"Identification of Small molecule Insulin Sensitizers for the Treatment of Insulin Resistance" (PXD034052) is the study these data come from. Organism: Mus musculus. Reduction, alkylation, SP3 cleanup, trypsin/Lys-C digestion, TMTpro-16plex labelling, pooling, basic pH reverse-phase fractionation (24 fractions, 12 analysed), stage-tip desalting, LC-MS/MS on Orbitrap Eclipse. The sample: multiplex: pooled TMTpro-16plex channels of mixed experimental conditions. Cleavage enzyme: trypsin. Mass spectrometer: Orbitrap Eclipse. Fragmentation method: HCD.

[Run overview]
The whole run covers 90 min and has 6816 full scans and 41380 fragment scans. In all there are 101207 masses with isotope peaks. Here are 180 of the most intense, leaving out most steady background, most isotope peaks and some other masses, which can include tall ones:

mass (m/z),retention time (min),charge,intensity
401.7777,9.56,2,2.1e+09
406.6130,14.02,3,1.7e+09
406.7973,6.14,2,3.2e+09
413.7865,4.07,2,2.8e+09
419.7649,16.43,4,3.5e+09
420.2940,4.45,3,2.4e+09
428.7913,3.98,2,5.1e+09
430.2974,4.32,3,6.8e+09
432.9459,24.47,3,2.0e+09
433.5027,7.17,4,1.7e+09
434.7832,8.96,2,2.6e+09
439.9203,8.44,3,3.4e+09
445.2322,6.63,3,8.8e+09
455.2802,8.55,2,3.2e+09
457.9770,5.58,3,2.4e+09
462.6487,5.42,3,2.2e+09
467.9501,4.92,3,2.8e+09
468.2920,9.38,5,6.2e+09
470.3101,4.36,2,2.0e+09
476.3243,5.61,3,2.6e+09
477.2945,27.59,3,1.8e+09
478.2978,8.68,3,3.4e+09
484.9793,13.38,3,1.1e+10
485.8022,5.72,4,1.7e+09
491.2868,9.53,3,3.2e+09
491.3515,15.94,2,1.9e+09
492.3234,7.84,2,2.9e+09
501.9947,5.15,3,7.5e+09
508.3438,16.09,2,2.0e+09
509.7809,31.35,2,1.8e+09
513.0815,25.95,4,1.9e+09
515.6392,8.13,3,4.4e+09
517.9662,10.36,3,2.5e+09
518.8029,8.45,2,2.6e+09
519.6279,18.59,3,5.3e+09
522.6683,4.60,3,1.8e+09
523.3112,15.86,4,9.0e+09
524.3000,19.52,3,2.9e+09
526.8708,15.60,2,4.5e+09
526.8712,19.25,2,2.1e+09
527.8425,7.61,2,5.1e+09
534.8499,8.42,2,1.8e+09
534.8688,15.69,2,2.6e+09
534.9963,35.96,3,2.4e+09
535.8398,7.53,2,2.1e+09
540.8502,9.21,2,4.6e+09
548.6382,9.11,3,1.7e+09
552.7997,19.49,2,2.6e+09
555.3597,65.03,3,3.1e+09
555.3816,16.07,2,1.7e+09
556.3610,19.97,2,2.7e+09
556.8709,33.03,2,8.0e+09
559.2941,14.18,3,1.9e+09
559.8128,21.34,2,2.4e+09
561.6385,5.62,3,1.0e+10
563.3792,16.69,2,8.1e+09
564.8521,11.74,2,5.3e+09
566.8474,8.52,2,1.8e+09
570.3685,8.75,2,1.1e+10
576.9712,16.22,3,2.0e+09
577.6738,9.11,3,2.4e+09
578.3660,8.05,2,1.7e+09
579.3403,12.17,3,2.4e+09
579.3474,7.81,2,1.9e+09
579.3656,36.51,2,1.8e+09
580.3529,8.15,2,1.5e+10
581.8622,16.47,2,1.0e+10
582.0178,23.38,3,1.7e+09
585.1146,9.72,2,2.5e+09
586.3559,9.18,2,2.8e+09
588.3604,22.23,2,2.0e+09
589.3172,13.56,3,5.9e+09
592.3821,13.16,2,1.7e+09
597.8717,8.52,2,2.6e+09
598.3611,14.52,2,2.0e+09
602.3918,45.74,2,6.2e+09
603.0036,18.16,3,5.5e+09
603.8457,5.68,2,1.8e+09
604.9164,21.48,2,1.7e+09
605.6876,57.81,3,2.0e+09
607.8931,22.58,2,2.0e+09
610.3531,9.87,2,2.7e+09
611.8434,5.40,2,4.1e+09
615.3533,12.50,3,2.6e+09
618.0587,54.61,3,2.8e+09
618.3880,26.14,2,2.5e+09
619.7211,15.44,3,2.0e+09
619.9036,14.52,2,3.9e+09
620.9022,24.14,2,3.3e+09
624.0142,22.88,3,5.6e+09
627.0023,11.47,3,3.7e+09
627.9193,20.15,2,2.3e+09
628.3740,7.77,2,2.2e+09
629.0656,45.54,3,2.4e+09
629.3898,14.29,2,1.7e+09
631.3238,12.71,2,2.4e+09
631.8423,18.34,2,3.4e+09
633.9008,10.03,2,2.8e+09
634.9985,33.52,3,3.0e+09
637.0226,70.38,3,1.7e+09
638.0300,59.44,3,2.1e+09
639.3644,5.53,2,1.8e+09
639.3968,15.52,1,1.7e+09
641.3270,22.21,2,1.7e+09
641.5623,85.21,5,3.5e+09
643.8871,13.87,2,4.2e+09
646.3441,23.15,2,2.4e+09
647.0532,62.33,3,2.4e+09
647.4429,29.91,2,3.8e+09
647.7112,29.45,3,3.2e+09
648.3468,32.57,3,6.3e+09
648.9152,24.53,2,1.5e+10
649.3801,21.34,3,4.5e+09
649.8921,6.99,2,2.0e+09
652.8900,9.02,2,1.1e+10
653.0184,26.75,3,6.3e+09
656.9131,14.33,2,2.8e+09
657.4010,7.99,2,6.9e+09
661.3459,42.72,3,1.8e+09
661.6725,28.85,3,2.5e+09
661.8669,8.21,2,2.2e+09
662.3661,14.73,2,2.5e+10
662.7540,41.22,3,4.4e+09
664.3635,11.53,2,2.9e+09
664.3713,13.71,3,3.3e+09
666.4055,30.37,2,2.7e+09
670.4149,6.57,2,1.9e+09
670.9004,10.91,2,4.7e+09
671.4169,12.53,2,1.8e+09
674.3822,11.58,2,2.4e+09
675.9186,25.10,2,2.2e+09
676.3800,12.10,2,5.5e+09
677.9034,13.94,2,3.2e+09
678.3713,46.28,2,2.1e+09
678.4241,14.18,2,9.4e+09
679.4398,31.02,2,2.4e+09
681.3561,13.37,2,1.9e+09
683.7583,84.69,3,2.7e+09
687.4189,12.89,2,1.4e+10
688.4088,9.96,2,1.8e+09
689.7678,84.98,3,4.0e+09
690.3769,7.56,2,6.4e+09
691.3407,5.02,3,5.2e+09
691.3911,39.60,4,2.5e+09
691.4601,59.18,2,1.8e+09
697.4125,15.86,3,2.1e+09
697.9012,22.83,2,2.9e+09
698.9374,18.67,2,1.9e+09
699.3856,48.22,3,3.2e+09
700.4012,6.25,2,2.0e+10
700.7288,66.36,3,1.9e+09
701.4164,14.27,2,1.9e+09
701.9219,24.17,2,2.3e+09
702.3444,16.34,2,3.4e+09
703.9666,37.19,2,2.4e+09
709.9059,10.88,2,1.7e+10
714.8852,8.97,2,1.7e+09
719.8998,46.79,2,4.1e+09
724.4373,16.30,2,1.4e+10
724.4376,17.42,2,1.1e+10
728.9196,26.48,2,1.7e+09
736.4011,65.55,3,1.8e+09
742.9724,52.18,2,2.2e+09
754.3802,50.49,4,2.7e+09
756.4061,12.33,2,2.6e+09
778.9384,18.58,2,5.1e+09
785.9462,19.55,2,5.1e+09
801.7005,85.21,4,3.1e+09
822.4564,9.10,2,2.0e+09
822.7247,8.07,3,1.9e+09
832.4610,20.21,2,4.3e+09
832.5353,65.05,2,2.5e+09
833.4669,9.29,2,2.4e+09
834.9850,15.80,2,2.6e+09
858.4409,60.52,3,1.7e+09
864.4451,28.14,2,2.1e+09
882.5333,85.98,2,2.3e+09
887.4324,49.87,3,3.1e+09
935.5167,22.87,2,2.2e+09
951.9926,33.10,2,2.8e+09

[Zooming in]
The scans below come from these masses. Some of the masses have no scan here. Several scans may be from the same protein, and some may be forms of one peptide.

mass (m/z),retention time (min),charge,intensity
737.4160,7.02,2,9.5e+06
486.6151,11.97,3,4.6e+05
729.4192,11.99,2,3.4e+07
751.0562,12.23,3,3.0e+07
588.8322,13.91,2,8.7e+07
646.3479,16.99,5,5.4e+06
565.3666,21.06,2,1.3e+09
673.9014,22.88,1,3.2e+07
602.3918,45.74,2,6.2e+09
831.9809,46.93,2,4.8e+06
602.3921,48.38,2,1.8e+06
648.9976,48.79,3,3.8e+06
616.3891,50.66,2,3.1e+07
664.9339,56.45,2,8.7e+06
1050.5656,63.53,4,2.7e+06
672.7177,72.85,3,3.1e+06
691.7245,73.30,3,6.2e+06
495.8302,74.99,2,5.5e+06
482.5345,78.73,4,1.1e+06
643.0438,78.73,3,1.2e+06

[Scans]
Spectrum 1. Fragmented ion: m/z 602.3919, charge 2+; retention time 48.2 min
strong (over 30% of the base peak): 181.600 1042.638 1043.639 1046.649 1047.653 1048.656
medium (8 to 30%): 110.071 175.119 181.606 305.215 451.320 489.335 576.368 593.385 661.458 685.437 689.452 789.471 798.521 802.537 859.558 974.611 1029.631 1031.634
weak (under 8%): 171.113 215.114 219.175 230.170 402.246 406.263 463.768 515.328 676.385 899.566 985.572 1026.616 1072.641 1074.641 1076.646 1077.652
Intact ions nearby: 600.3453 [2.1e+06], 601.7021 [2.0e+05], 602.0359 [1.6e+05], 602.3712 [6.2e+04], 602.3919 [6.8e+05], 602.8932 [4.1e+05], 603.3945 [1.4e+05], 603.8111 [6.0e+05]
Fragment assignments:
| m/z | ion |
|---|---|
| 175.119 | y(1) +R |
| 402.246 | y(4) +GLG |
| 515.328 | y(5) +L |
| 685.437 | y(7) +GI |
| 798.521 | y(8) +L |
| 406.263 | b(1) +[TMTpro]-T |
| 576.368 | b(3) +LG |
| 689.452 | b(4) +I |
| 802.537 | b(5) +L |
| 859.558 | b(6) +G |
| 215.114 | y(2)-NH3 |
| 661.458 | a(4) |
| 593.385 | prec-H2O++ |
| 305.215 | whole tag |
Matches:
1. [TMTpro]-TLGILGLGR: fair, 70%
2. [TMTpro]-TLGIIGLGR: speculative, 30%
Leucine and isoleucine cannot be told apart here.
Source protein: D-3-phosphoglycerate dehydrogenase (Phgdh, Q61753) (or a close relative)

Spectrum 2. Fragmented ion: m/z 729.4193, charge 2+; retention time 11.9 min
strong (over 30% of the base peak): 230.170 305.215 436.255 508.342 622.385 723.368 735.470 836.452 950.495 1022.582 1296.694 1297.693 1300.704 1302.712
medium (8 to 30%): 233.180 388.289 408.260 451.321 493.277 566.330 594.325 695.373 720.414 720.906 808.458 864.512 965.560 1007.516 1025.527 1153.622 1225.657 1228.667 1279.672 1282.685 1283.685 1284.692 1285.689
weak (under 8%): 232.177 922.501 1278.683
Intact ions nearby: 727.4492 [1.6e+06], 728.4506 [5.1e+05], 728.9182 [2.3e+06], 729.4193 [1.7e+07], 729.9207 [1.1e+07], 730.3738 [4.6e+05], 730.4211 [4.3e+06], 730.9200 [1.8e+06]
Fragment assignments:
| m/z | ion |
|---|---|
| 451.321 | y(1) +K[TMTpro] |
| 508.342 | y(2) +G |
| 622.385 | y(3) +N |
| 735.470 | y(4) +L |
| 864.512 | y(5) +E |
| 965.560 | y(6) +T |
| 1022.582 | y(7) +G |
| 436.255 | b(1) +[TMTpro]-M |
| 493.277 | b(2) +G |
| 594.325 | b(3) +T |
| 723.368 | b(4) +E |
| 836.452 | b(5) +L |
| 950.495 | b(6) +N |
| 1007.516 | b(7) +G |
| 408.260 | a(1) |
| 566.330 | a(3) |
| 695.373 | a(4) |
| 808.458 | a(5) |
| 922.501 | a(6) |
| 720.414 | prec-H2O++ |
| 720.906 | prec-NH3++ |
| 305.215 | whole tag |
Matches:
1. [TMTpro]-MGTELNGK[TMTpro]: firm, 99%
Source protein: D-3-phosphoglycerate dehydrogenase (Phgdh, Q61753)

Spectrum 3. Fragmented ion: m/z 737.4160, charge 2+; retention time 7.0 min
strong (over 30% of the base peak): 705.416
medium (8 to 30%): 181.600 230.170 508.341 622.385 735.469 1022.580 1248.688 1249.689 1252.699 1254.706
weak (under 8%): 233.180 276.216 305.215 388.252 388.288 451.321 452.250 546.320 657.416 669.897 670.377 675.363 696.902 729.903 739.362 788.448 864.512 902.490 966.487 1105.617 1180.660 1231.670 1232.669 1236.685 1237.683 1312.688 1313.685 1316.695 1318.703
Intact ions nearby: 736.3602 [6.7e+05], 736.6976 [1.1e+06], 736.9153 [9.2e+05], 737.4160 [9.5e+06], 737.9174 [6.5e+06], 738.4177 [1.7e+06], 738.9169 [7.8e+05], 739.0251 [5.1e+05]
Compared with scan 2, the neutral mass is about 15.99 Da heavier. Recurring here: that scan's y(1), y(2), y(3), y(4), y(5) and y(7). Shifted by that mass: that scan's b(1) to 452.250, b(4) to 739.362, b(6) to 966.487.
Fragment assignments:
| m/z | ion |
|---|---|
| 451.321 | y(1) +K[TMTpro] |
| 508.341 | y(2) +G |
| 622.385 | y(3) +N |
| 735.469 | y(4) +L |
| 864.512 | y(5) +E |
| 1022.580 | y(7) +GT |
| 452.250 | b(1) +[TMTpro]-M[Oxidation] |
| 739.362 | b(4) +GTE |
| 966.487 | b(6) +LN |
| 546.320 | b(3)-CH4SO |
| 675.363 | b(4)-CH4SO |
| 788.448 | b(5)-CH4SO |
| 902.490 | b(6)-CH4SO |
| 705.416 | prec-CH4SO++ |
| 305.215 | whole tag |
Matches:
1. [TMTpro]-M[Oxidation]GTELNGK[TMTpro]: firm, 99%
Source protein: D-3-phosphoglycerate dehydrogenase (Phgdh, Q61753)

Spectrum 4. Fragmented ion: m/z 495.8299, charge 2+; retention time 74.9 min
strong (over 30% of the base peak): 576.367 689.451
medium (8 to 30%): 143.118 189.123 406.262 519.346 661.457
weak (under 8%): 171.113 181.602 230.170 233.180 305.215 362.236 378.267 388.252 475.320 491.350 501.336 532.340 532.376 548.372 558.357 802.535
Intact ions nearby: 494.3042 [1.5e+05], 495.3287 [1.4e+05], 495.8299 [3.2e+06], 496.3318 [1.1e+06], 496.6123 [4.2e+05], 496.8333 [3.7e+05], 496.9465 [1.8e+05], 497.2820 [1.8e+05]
Fragment assignments:
| m/z | ion |
|---|---|
| 189.123 | y(2) +GL |
| 406.262 | b(1) +[TMTpro]-T |
| 519.346 | b(2) +L |
| 576.367 | b(3) +G |
| 689.451 | b(4) +I |
| 802.535 | b(5) +L |
| 171.113 | y(2)-H2O |
| 501.336 | b(2)-H2O |
| 558.357 | b(3)-H2O |
| 378.267 | a(1) |
| 491.350 | a(2) |
| 548.372 | a(3) |
| 661.457 | a(4) |
| 305.215 | whole tag |
Matches:
1. [TMTpro]-TLGILGL: fair, 70%
2. [TMTpro]-TLGIIGL: speculative, 30%
Leucine and isoleucine cannot be told apart here.
Source protein: D-3-phosphoglycerate dehydrogenase (Phgdh, Q61753) (or a close relative)

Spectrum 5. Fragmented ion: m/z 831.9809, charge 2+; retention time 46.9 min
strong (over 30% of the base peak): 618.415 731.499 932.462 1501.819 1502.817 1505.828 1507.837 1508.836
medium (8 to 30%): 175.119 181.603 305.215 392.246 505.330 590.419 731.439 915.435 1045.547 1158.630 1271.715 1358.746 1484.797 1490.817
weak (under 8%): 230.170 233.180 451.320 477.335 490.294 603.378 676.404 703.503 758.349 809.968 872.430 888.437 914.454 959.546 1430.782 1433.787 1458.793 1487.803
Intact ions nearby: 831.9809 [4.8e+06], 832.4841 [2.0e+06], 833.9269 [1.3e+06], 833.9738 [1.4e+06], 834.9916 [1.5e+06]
Fragment assignments:
| m/z | ion |
|---|---|
| 175.119 | y(1) +R |
| 932.462 | y(8) |
| 1045.547 | y(9) +I |
| 1158.630 | y(10) +L |
| 1271.715 | y(11) +L |
| 392.246 | b(1) +[TMTpro]-S |
| 505.330 | b(2) +L |
| 618.415 | b(3) +L |
| 731.499 | b(4) +I |
| 914.454 | y(8)-H2O |
| 915.435 | y(8)-NH3 |
| 477.335 | a(2) |
| 590.419 | a(3) |
| 703.503 | a(4) |
| 305.215 | whole tag |
Matches:
1. [TMTpro]-SLLIPGLTC[Carbamidomethyl]TQR: good, 90%
Source protein: Ribonuclease P protein subunit p21 (Rpp21, Q8R040)

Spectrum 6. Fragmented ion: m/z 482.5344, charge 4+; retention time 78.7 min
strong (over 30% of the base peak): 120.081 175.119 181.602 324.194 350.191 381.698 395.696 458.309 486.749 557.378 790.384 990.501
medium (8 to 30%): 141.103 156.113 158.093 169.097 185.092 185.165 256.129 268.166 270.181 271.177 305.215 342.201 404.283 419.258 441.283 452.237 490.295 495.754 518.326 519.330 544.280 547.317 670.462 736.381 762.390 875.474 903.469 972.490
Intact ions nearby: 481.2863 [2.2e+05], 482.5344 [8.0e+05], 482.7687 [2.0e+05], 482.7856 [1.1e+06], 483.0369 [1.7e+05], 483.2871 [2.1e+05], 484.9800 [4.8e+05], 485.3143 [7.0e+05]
Fragment assignments:
| m/z | ion |
|---|---|
| 175.119 | y(1) +R |
| 458.309 | y(4) +GLL |
| 557.378 | y(5) +V |
| 670.462 | y(6) +I |
| 419.258 | b(1) +[TMTpro]-N |
| 490.295 | b(2) +A |
| 547.317 | b(3) +G |
| 790.384 | b(5) +T[Dehydrated]C[Carbamidomethyl] |
| 903.469 | b(6) +L |
| 990.501 | b(7) +S |
| 158.093 | y(1)-NH3 |
| 271.177 | y(2)-NH3 |
| 441.283 | y(4)-NH3 |
| 972.490 | b(7)-H2O |
| 762.390 | a(5) |
| 875.474 | a(6) |
| 141.103 | int. PA-CO |
| 169.097 | int. PA |
| 185.092 | int. SP |
| 256.129 | int. SPA |
| 268.166 | int. PAV |
| 270.181 | int. IVG |
| 305.215 | whole tag |
Matches:
1. [TMTpro]-NAGT[Dehydrated]C[Carbamidomethyl]LSPAVIVGLLR: good, 90%
Source protein: D-3-phosphoglycerate dehydrogenase (Phgdh, Q61753)

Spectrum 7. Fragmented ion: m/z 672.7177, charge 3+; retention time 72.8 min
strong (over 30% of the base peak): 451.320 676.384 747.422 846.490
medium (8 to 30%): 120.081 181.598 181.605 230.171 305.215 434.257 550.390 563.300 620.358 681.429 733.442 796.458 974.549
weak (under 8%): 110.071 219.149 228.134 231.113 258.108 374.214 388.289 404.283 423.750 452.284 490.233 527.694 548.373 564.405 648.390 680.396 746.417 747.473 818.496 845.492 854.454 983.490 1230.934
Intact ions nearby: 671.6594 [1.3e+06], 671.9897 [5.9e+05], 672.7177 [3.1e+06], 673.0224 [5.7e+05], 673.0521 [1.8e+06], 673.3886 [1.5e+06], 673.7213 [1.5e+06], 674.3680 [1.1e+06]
Fragment assignments:
| m/z | ion |
|---|---|
| 451.320 | y(1) +K[TMTpro] |
| 550.390 | y(2) +V |
| 681.429 | y(3) +M |
| 796.458 | y(4) +D |
| 434.257 | b(1) +[TMTpro]-E |
| 563.300 | b(2) +E |
| 676.384 | b(3) +I |
| 747.422 | b(4) +A |
| 846.490 | b(5) +V |
| 974.549 | b(6) +Q |
| 648.390 | a(3) |
| 818.496 | a(5) |
| 228.134 | int. VQ |
| 490.233 | int. QFVD |
| 120.081 | F immonium |
| 305.215 | whole tag |
Matches:
1. [TMTpro]-EEIAVQFVDMVK[TMTpro]: firm, 99%
Source protein: D-3-phosphoglycerate dehydrogenase (Phgdh, Q61753)

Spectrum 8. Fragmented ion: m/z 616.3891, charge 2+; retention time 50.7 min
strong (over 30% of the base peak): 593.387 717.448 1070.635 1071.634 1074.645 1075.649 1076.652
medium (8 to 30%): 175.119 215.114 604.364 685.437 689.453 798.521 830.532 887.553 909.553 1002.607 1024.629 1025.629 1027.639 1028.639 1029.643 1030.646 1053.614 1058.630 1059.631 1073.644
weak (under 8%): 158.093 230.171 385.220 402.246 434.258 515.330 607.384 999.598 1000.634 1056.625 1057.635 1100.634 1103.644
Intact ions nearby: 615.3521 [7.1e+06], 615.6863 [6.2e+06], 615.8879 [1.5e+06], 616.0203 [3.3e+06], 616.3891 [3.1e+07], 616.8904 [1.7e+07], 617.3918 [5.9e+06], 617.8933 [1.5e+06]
Fragment assignments:
| m/z | ion |
|---|---|
| 175.119 | y(1) +R |
| 402.246 | y(4) +GLG |
| 515.330 | y(5) +L |
| 685.437 | y(7) +GI |
| 798.521 | y(8) +L |
| 434.258 | b(1) +[TMTpro]-T[Formyl] |
| 604.364 | b(3) +LG |
| 717.448 | b(4) +I |
| 830.532 | b(5) +L |
| 887.553 | b(6) +G |
| 1000.634 | b(7) +L |
| 158.093 | y(1)-NH3 |
| 215.114 | y(2)-NH3 |
| 385.220 | y(4)-NH3 |
| 689.453 | a(4) |
| 607.384 | prec-H2O++ |
Matches:
1. [TMTpro]-T[Formyl]LGILGLGR: fair, 65%
2. [TMTpro]-T[Formyl]LGIIGLGR: speculative, 25%
Leucine and isoleucine cannot be told apart here.
Source protein: D-3-phosphoglycerate dehydrogenase (Phgdh, Q61753) (or a close relative)

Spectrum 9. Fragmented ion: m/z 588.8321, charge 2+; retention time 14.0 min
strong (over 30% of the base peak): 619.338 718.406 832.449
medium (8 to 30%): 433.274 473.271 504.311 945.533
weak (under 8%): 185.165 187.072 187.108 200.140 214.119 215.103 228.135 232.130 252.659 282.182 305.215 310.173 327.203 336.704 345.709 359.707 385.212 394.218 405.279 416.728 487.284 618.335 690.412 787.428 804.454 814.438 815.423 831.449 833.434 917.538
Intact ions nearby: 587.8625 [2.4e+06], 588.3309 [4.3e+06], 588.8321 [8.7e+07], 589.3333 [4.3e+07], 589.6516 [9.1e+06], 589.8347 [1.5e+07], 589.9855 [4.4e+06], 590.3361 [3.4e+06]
Fragment assignments:
| m/z | ion |
|---|---|
| 232.130 | y(2) +VN |
| 433.274 | b(1) +[TMTpro]-Q |
| 504.311 | b(2) +A |
| 619.338 | b(3) +D |
| 718.406 | b(4) +V |
| 832.449 | b(5) +N |
| 945.533 | b(6) +L |
| 214.119 | y(2)-H2O |
| 215.103 | y(2)-NH3 |
| 327.203 | y(3)-H2O |
| 487.284 | b(2)-NH3 |
| 814.438 | b(5)-H2O |
| 815.423 | b(5)-NH3 |
| 405.279 | a(1) |
| 690.412 | a(4) |
| 804.454 | a(5) |
| 917.538 | a(6) |
| 187.072 | int. AD |
| 200.140 | int. NL-CO |
| 228.135 | int. NL |
| 305.215 | whole tag |
Matches:
1. [TMTpro]-QADVNLVN: firm, 99%
Source protein: D-3-phosphoglycerate dehydrogenase (Phgdh, Q61753)

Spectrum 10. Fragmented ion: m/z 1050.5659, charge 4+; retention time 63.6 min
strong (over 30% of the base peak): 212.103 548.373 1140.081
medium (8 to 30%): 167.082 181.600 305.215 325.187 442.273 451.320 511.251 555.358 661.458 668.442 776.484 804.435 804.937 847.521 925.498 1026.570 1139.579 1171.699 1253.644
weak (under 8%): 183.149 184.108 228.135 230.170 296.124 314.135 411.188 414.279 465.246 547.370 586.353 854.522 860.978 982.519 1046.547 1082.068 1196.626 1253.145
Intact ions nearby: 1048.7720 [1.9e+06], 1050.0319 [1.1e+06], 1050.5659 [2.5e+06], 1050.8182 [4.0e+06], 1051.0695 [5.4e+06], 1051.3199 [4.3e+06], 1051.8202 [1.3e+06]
Fragment assignments:
| m/z | ion |
|---|---|
| 451.320 | y(1) +K[TMTpro] |
| 548.373 | y(2) +P |
| 661.458 | y(3) +L |
| 776.484 | y(4) +D |
| 847.521 | y(5) +A |
| 1171.699 | y(8) +PNI |
| 586.353 | y(8)++ |
| 442.273 | b(1) +[TMTpro]-H |
| 555.358 | b(2) +L |
| 668.442 | b(3) +L |
| 854.522 | b(4) +W |
| 1026.570 | b(6) +GD |
| 804.435 | b(11)++ |
| 860.978 | b(12)++ +L |
| 925.498 | b(13)++ +E |
| 982.519 | b(14)++ +N |
| 1046.547 | b(15)++ +Q |
| 1082.068 | b(16)++ +A |
| 1139.579 | b(17)++ +D |
| 1253.145 | b(19)++ +IN |
| 414.279 | a(1) |
| 184.108 | int. NP-CO |
| 212.103 | int. NP |
| 228.135 | int. IN |
| 296.124 | int. PSE-H2O |
| 314.135 | int. PSE |
| 325.187 | int. INP |
| 411.188 | int. PSEP |
| 511.251 | int. PNIAD |
| 305.215 | whole tag |
| 804.937 | b(11)++ isotope |
| 1140.081 | b(17)++ isotope |
| 1253.644 | b(19)++ isotope |
Matches:
1. [TMTpro]-HLLWGDRPEAQLENQADINPSEPLPNIADLPK[TMTpro]: firm, 99%
Source protein: Ribonuclease P protein subunit p21 (Rpp21, Q8R040)

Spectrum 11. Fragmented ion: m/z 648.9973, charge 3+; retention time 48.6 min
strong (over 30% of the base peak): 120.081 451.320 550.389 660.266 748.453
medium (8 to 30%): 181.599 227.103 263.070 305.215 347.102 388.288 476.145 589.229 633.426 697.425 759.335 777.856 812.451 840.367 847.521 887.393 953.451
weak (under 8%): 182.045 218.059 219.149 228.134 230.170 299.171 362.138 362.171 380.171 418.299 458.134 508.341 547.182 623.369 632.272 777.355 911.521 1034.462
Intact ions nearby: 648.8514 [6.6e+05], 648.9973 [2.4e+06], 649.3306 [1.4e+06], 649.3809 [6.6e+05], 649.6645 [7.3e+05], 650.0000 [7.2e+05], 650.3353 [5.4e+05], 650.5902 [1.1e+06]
Fragment assignments:
| m/z | ion |
|---|---|
| 451.320 | y(1) +K[TMTpro] |
| 550.389 | y(2) +V |
| 697.425 | y(3) +M[Oxidation] |
| 812.451 | y(4) +D |
| 911.521 | y(5) +V |
| 218.059 | b(2) +C[Carbamidomethyl]G |
| 347.102 | b(3) +E |
| 476.145 | b(4) +E |
| 589.229 | b(5) +I |
| 660.266 | b(6) +A |
| 759.335 | b(7) +V |
| 887.393 | b(8) +Q |
| 1034.462 | b(9) +F |
| 633.426 | y(3)-CH4SO |
| 748.453 | y(4)-CH4SO |
| 847.521 | y(5)-CH4SO |
| 458.134 | b(4)-H2O |
| 632.272 | a(6) |
| 228.134 | int. VQ |
| 263.070 | int. DM[Oxidation] |
| 299.171 | int. AVQ |
| 362.138 | int. VDM[Oxidation] |
| 362.171 | int. FVD |
| 120.081 | F immonium |
| 305.215 | whole tag |
Matches:
1. C[Carbamidomethyl]GEEIAVQFVDM[Oxidation]VK[TMTpro]: firm, 99%
Source protein: D-3-phosphoglycerate dehydrogenase (Phgdh, Q61753)

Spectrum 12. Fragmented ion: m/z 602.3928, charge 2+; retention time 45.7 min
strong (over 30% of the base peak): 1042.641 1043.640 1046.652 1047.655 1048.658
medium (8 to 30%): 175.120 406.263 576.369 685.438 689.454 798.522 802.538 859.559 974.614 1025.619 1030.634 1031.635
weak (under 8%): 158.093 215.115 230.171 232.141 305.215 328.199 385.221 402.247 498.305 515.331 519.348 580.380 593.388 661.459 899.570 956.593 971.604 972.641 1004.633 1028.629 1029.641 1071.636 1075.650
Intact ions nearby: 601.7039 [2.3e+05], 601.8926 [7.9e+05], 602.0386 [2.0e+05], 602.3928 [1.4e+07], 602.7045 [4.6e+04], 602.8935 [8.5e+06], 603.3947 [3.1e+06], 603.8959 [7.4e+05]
Fragment assignments:
| m/z | ion |
|---|---|
| 175.120 | y(1) +R |
| 232.141 | y(2) +G |
| 402.247 | y(4) +GL |
| 515.331 | y(5) +L |
| 685.438 | y(7) +GI |
| 798.522 | y(8) +L |
| 406.263 | b(1) +[TMTpro]-T |
| 519.348 | b(2) +L |
| 576.369 | b(3) +G |
| 689.454 | b(4) +I |
| 802.538 | b(5) +L |
| 859.559 | b(6) +G |
| 972.641 | b(7) +L |
| 158.093 | y(1)-NH3 |
| 215.115 | y(2)-NH3 |
| 328.199 | y(3)-NH3 |
| 385.221 | y(4)-NH3 |
| 498.305 | y(5)-NH3 |
| 661.459 | a(4) |
| 593.388 | prec-H2O++ |
| 305.215 | whole tag |
Matches:
1. [TMTpro]-TLGILGLGR: tentative, 60%
2. [TMTpro]-TLGIIGLGR: tentative, 40%
Leucine and isoleucine cannot be told apart here.
Source protein: D-3-phosphoglycerate dehydrogenase (Phgdh, Q61753) (or a close relative)

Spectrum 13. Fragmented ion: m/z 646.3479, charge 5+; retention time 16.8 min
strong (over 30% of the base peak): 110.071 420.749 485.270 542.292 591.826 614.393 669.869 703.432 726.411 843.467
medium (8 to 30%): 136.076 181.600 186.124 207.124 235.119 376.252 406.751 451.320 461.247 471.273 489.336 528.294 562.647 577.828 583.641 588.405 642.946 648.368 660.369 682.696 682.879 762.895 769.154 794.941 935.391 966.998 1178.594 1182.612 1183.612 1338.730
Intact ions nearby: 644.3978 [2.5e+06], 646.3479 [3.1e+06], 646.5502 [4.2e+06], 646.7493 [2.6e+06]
Fragment assignments:
| m/z | ion |
|---|---|
| 461.247 | y(4) |
| 1338.730 | y(10) |
| 669.869 | y(10)++ |
| 726.411 | y(11)++ +L |
| 794.941 | y(12)++ +H |
| 843.467 | y(13)++ +P |
| 562.647 | y(13)+++ |
| 966.998 | y(15)++ +SC[Carbamidomethyl] |
| 682.696 | y(16)+++ +I |
| 376.252 | b(1) +[TMTpro]-A |
| 489.336 | b(2) +L |
| 588.405 | b(3) +V |
| 703.432 | b(4) +D |
| 420.749 | b(5)++ +H |
| 485.270 | b(6)++ +E |
| 542.292 | b(7)++ +N |
| 591.826 | b(8)++ +V |
| 648.368 | b(9)++ +I |
| 682.879 | b(10)-H2O++ |
| 762.895 | b(11)-H2O++ |
| 642.946 | prec-NH3^5 |
| 207.124 | int. PH-CO |
| 235.119 | int. PH |
| 110.071 | H immonium |
Matches:
1. [TMTpro]-ALVDHENVISC[Carbamidomethyl]PHLGASTK[TMTpro]EAQSR: firm, 99%
Source protein: D-3-phosphoglycerate dehydrogenase (Phgdh, Q61753)

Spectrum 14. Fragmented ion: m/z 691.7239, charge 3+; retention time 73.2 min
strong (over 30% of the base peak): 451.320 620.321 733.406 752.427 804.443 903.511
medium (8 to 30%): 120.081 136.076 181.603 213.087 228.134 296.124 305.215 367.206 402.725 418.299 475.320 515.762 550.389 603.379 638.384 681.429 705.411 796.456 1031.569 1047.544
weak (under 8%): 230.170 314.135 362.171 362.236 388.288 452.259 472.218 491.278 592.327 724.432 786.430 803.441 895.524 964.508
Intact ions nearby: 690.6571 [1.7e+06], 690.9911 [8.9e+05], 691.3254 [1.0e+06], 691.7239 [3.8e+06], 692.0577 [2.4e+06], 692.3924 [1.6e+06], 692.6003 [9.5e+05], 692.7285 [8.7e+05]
Against scan 7, this peptide measures about 57.02 Da heavier. Shared peaks include scan 7's y(1), y(2), y(3) and y(4). Moved by the same mass: scan 7's b(1) to 491.278 (b(2) here), b(2) to 620.321 (b(3) here), b(3) to 733.406 (b(4) here), b(4) to 804.443 (b(5) here), b(5) to 903.511 (b(6) here).
Fragment assignments:
| m/z | ion |
|---|---|
| 451.320 | y(1) +K[TMTpro] |
| 550.389 | y(2) +V |
| 681.429 | y(3) +M |
| 796.456 | y(4) +D |
| 895.524 | y(5) +V |
| 362.236 | b(1) +[TMTpro]-G |
| 491.278 | b(2) +E |
| 620.321 | b(3) +E |
| 733.406 | b(4) +I |
| 804.443 | b(5) +A |
| 903.511 | b(6) +V |
| 1031.569 | b(7) +Q |
| 786.430 | b(5)-H2O |
| 592.327 | a(3) |
| 705.411 | a(4) |
| 228.134 | int. VQ |
| 362.171 | int. FVD |
| 120.081 | F immonium |
| 305.215 | whole tag |
Matches:
1. [TMTpro]-GEEIAVQFVDMVK[TMTpro]: firm, 99%
Source protein: D-3-phosphoglycerate dehydrogenase (Phgdh, Q61753)

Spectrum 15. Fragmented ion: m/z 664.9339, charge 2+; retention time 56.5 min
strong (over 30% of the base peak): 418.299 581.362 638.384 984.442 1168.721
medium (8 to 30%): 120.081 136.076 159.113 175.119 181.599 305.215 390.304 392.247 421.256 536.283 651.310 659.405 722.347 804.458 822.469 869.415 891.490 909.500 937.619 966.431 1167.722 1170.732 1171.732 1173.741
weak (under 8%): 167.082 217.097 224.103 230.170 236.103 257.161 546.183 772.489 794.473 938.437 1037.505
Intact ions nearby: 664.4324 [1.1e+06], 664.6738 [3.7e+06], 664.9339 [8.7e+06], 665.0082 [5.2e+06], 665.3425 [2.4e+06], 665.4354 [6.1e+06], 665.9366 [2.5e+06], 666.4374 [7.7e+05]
Fragment assignments:
| m/z | ion |
|---|---|
| 175.119 | y(1) +R |
| 937.619 | y(9) |
| 392.247 | b(1) +[TMTpro]-S |
| 659.405 | b(4) +PAV |
| 772.489 | b(5) +I |
| 305.215 | whole tag |
Matches:
1. [TMTpro]-SPAVIVGLLR: fair, 70%
Source protein: D-3-phosphoglycerate dehydrogenase (Phgdh, Q61753), if the peptide is right

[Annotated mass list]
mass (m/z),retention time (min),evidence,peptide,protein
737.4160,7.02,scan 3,[TMTpro]-M[Oxidation]GTELNGK[TMTpro],Phgdh
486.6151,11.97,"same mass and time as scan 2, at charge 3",[TMTpro]-MGTELNGK[TMTpro],Phgdh
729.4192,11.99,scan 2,[TMTpro]-MGTELNGK[TMTpro],Phgdh
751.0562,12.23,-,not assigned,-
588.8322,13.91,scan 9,[TMTpro]-QADVNLVN,Phgdh
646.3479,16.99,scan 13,[TMTpro]-ALVDHENVISC[Carbamidomethyl]PHLGASTK[TMTpro]EAQSR,Phgdh
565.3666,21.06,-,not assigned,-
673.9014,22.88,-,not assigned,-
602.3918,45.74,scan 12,[TMTpro]-TLGILGLGR (I or L uncertain),Phgdh (or a close relative)
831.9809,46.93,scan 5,[TMTpro]-SLLIPGLTC[Carbamidomethyl]TQR,Rpp21
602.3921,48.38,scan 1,[TMTpro]-TLGILGLGR (I or L uncertain),Phgdh (or a close relative)
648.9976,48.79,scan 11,C[Carbamidomethyl]GEEIAVQFVDM[Oxidation]VK[TMTpro],Phgdh
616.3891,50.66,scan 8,[TMTpro]-T[Formyl]LGILGLGR (I or L uncertain),Phgdh (or a close relative)
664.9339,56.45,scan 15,[TMTpro]-SPAVIVGLLR (uncertain),"Phgdh, if the peptide is right"
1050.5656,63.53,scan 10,[TMTpro]-HLLWGDRPEAQLENQADINPSEPLPNIADLPK[TMTpro],Rpp21
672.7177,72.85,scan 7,[TMTpro]-EEIAVQFVDMVK[TMTpro],Phgdh
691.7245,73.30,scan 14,[TMTpro]-GEEIAVQFVDMVK[TMTpro],Phgdh
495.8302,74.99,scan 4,[TMTpro]-TLGILGL (I or L uncertain),Phgdh (or a close relative)
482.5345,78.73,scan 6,[TMTpro]-NAGT[Dehydrated]C[Carbamidomethyl]LSPAVIVGLLR,Phgdh
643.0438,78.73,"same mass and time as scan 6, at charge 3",[TMTpro]-NAGT[Dehydrated]C[Carbamidomethyl]LSPAVIVGLLR,Phgdh

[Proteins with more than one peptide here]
- Scans 1, 2, 3, 4, 6, 7, 8, 9, 11, 12, 13 and 14: 9 peptides of D-3-phosphoglycerate dehydrogenase (Phgdh, Q61753). These scans cover residues 139-155, 271-308, 365-380 and 385-392 of its 533 residues. 2 of the peptides could also come from a close relative. Scan 15 may belong here too.
- Scans 5 and 10: 2 peptides of Ribonuclease P protein subunit p21 (Rpp21, Q8R040). These scans cover residues 67-78 and 107-138 of its 150 residues.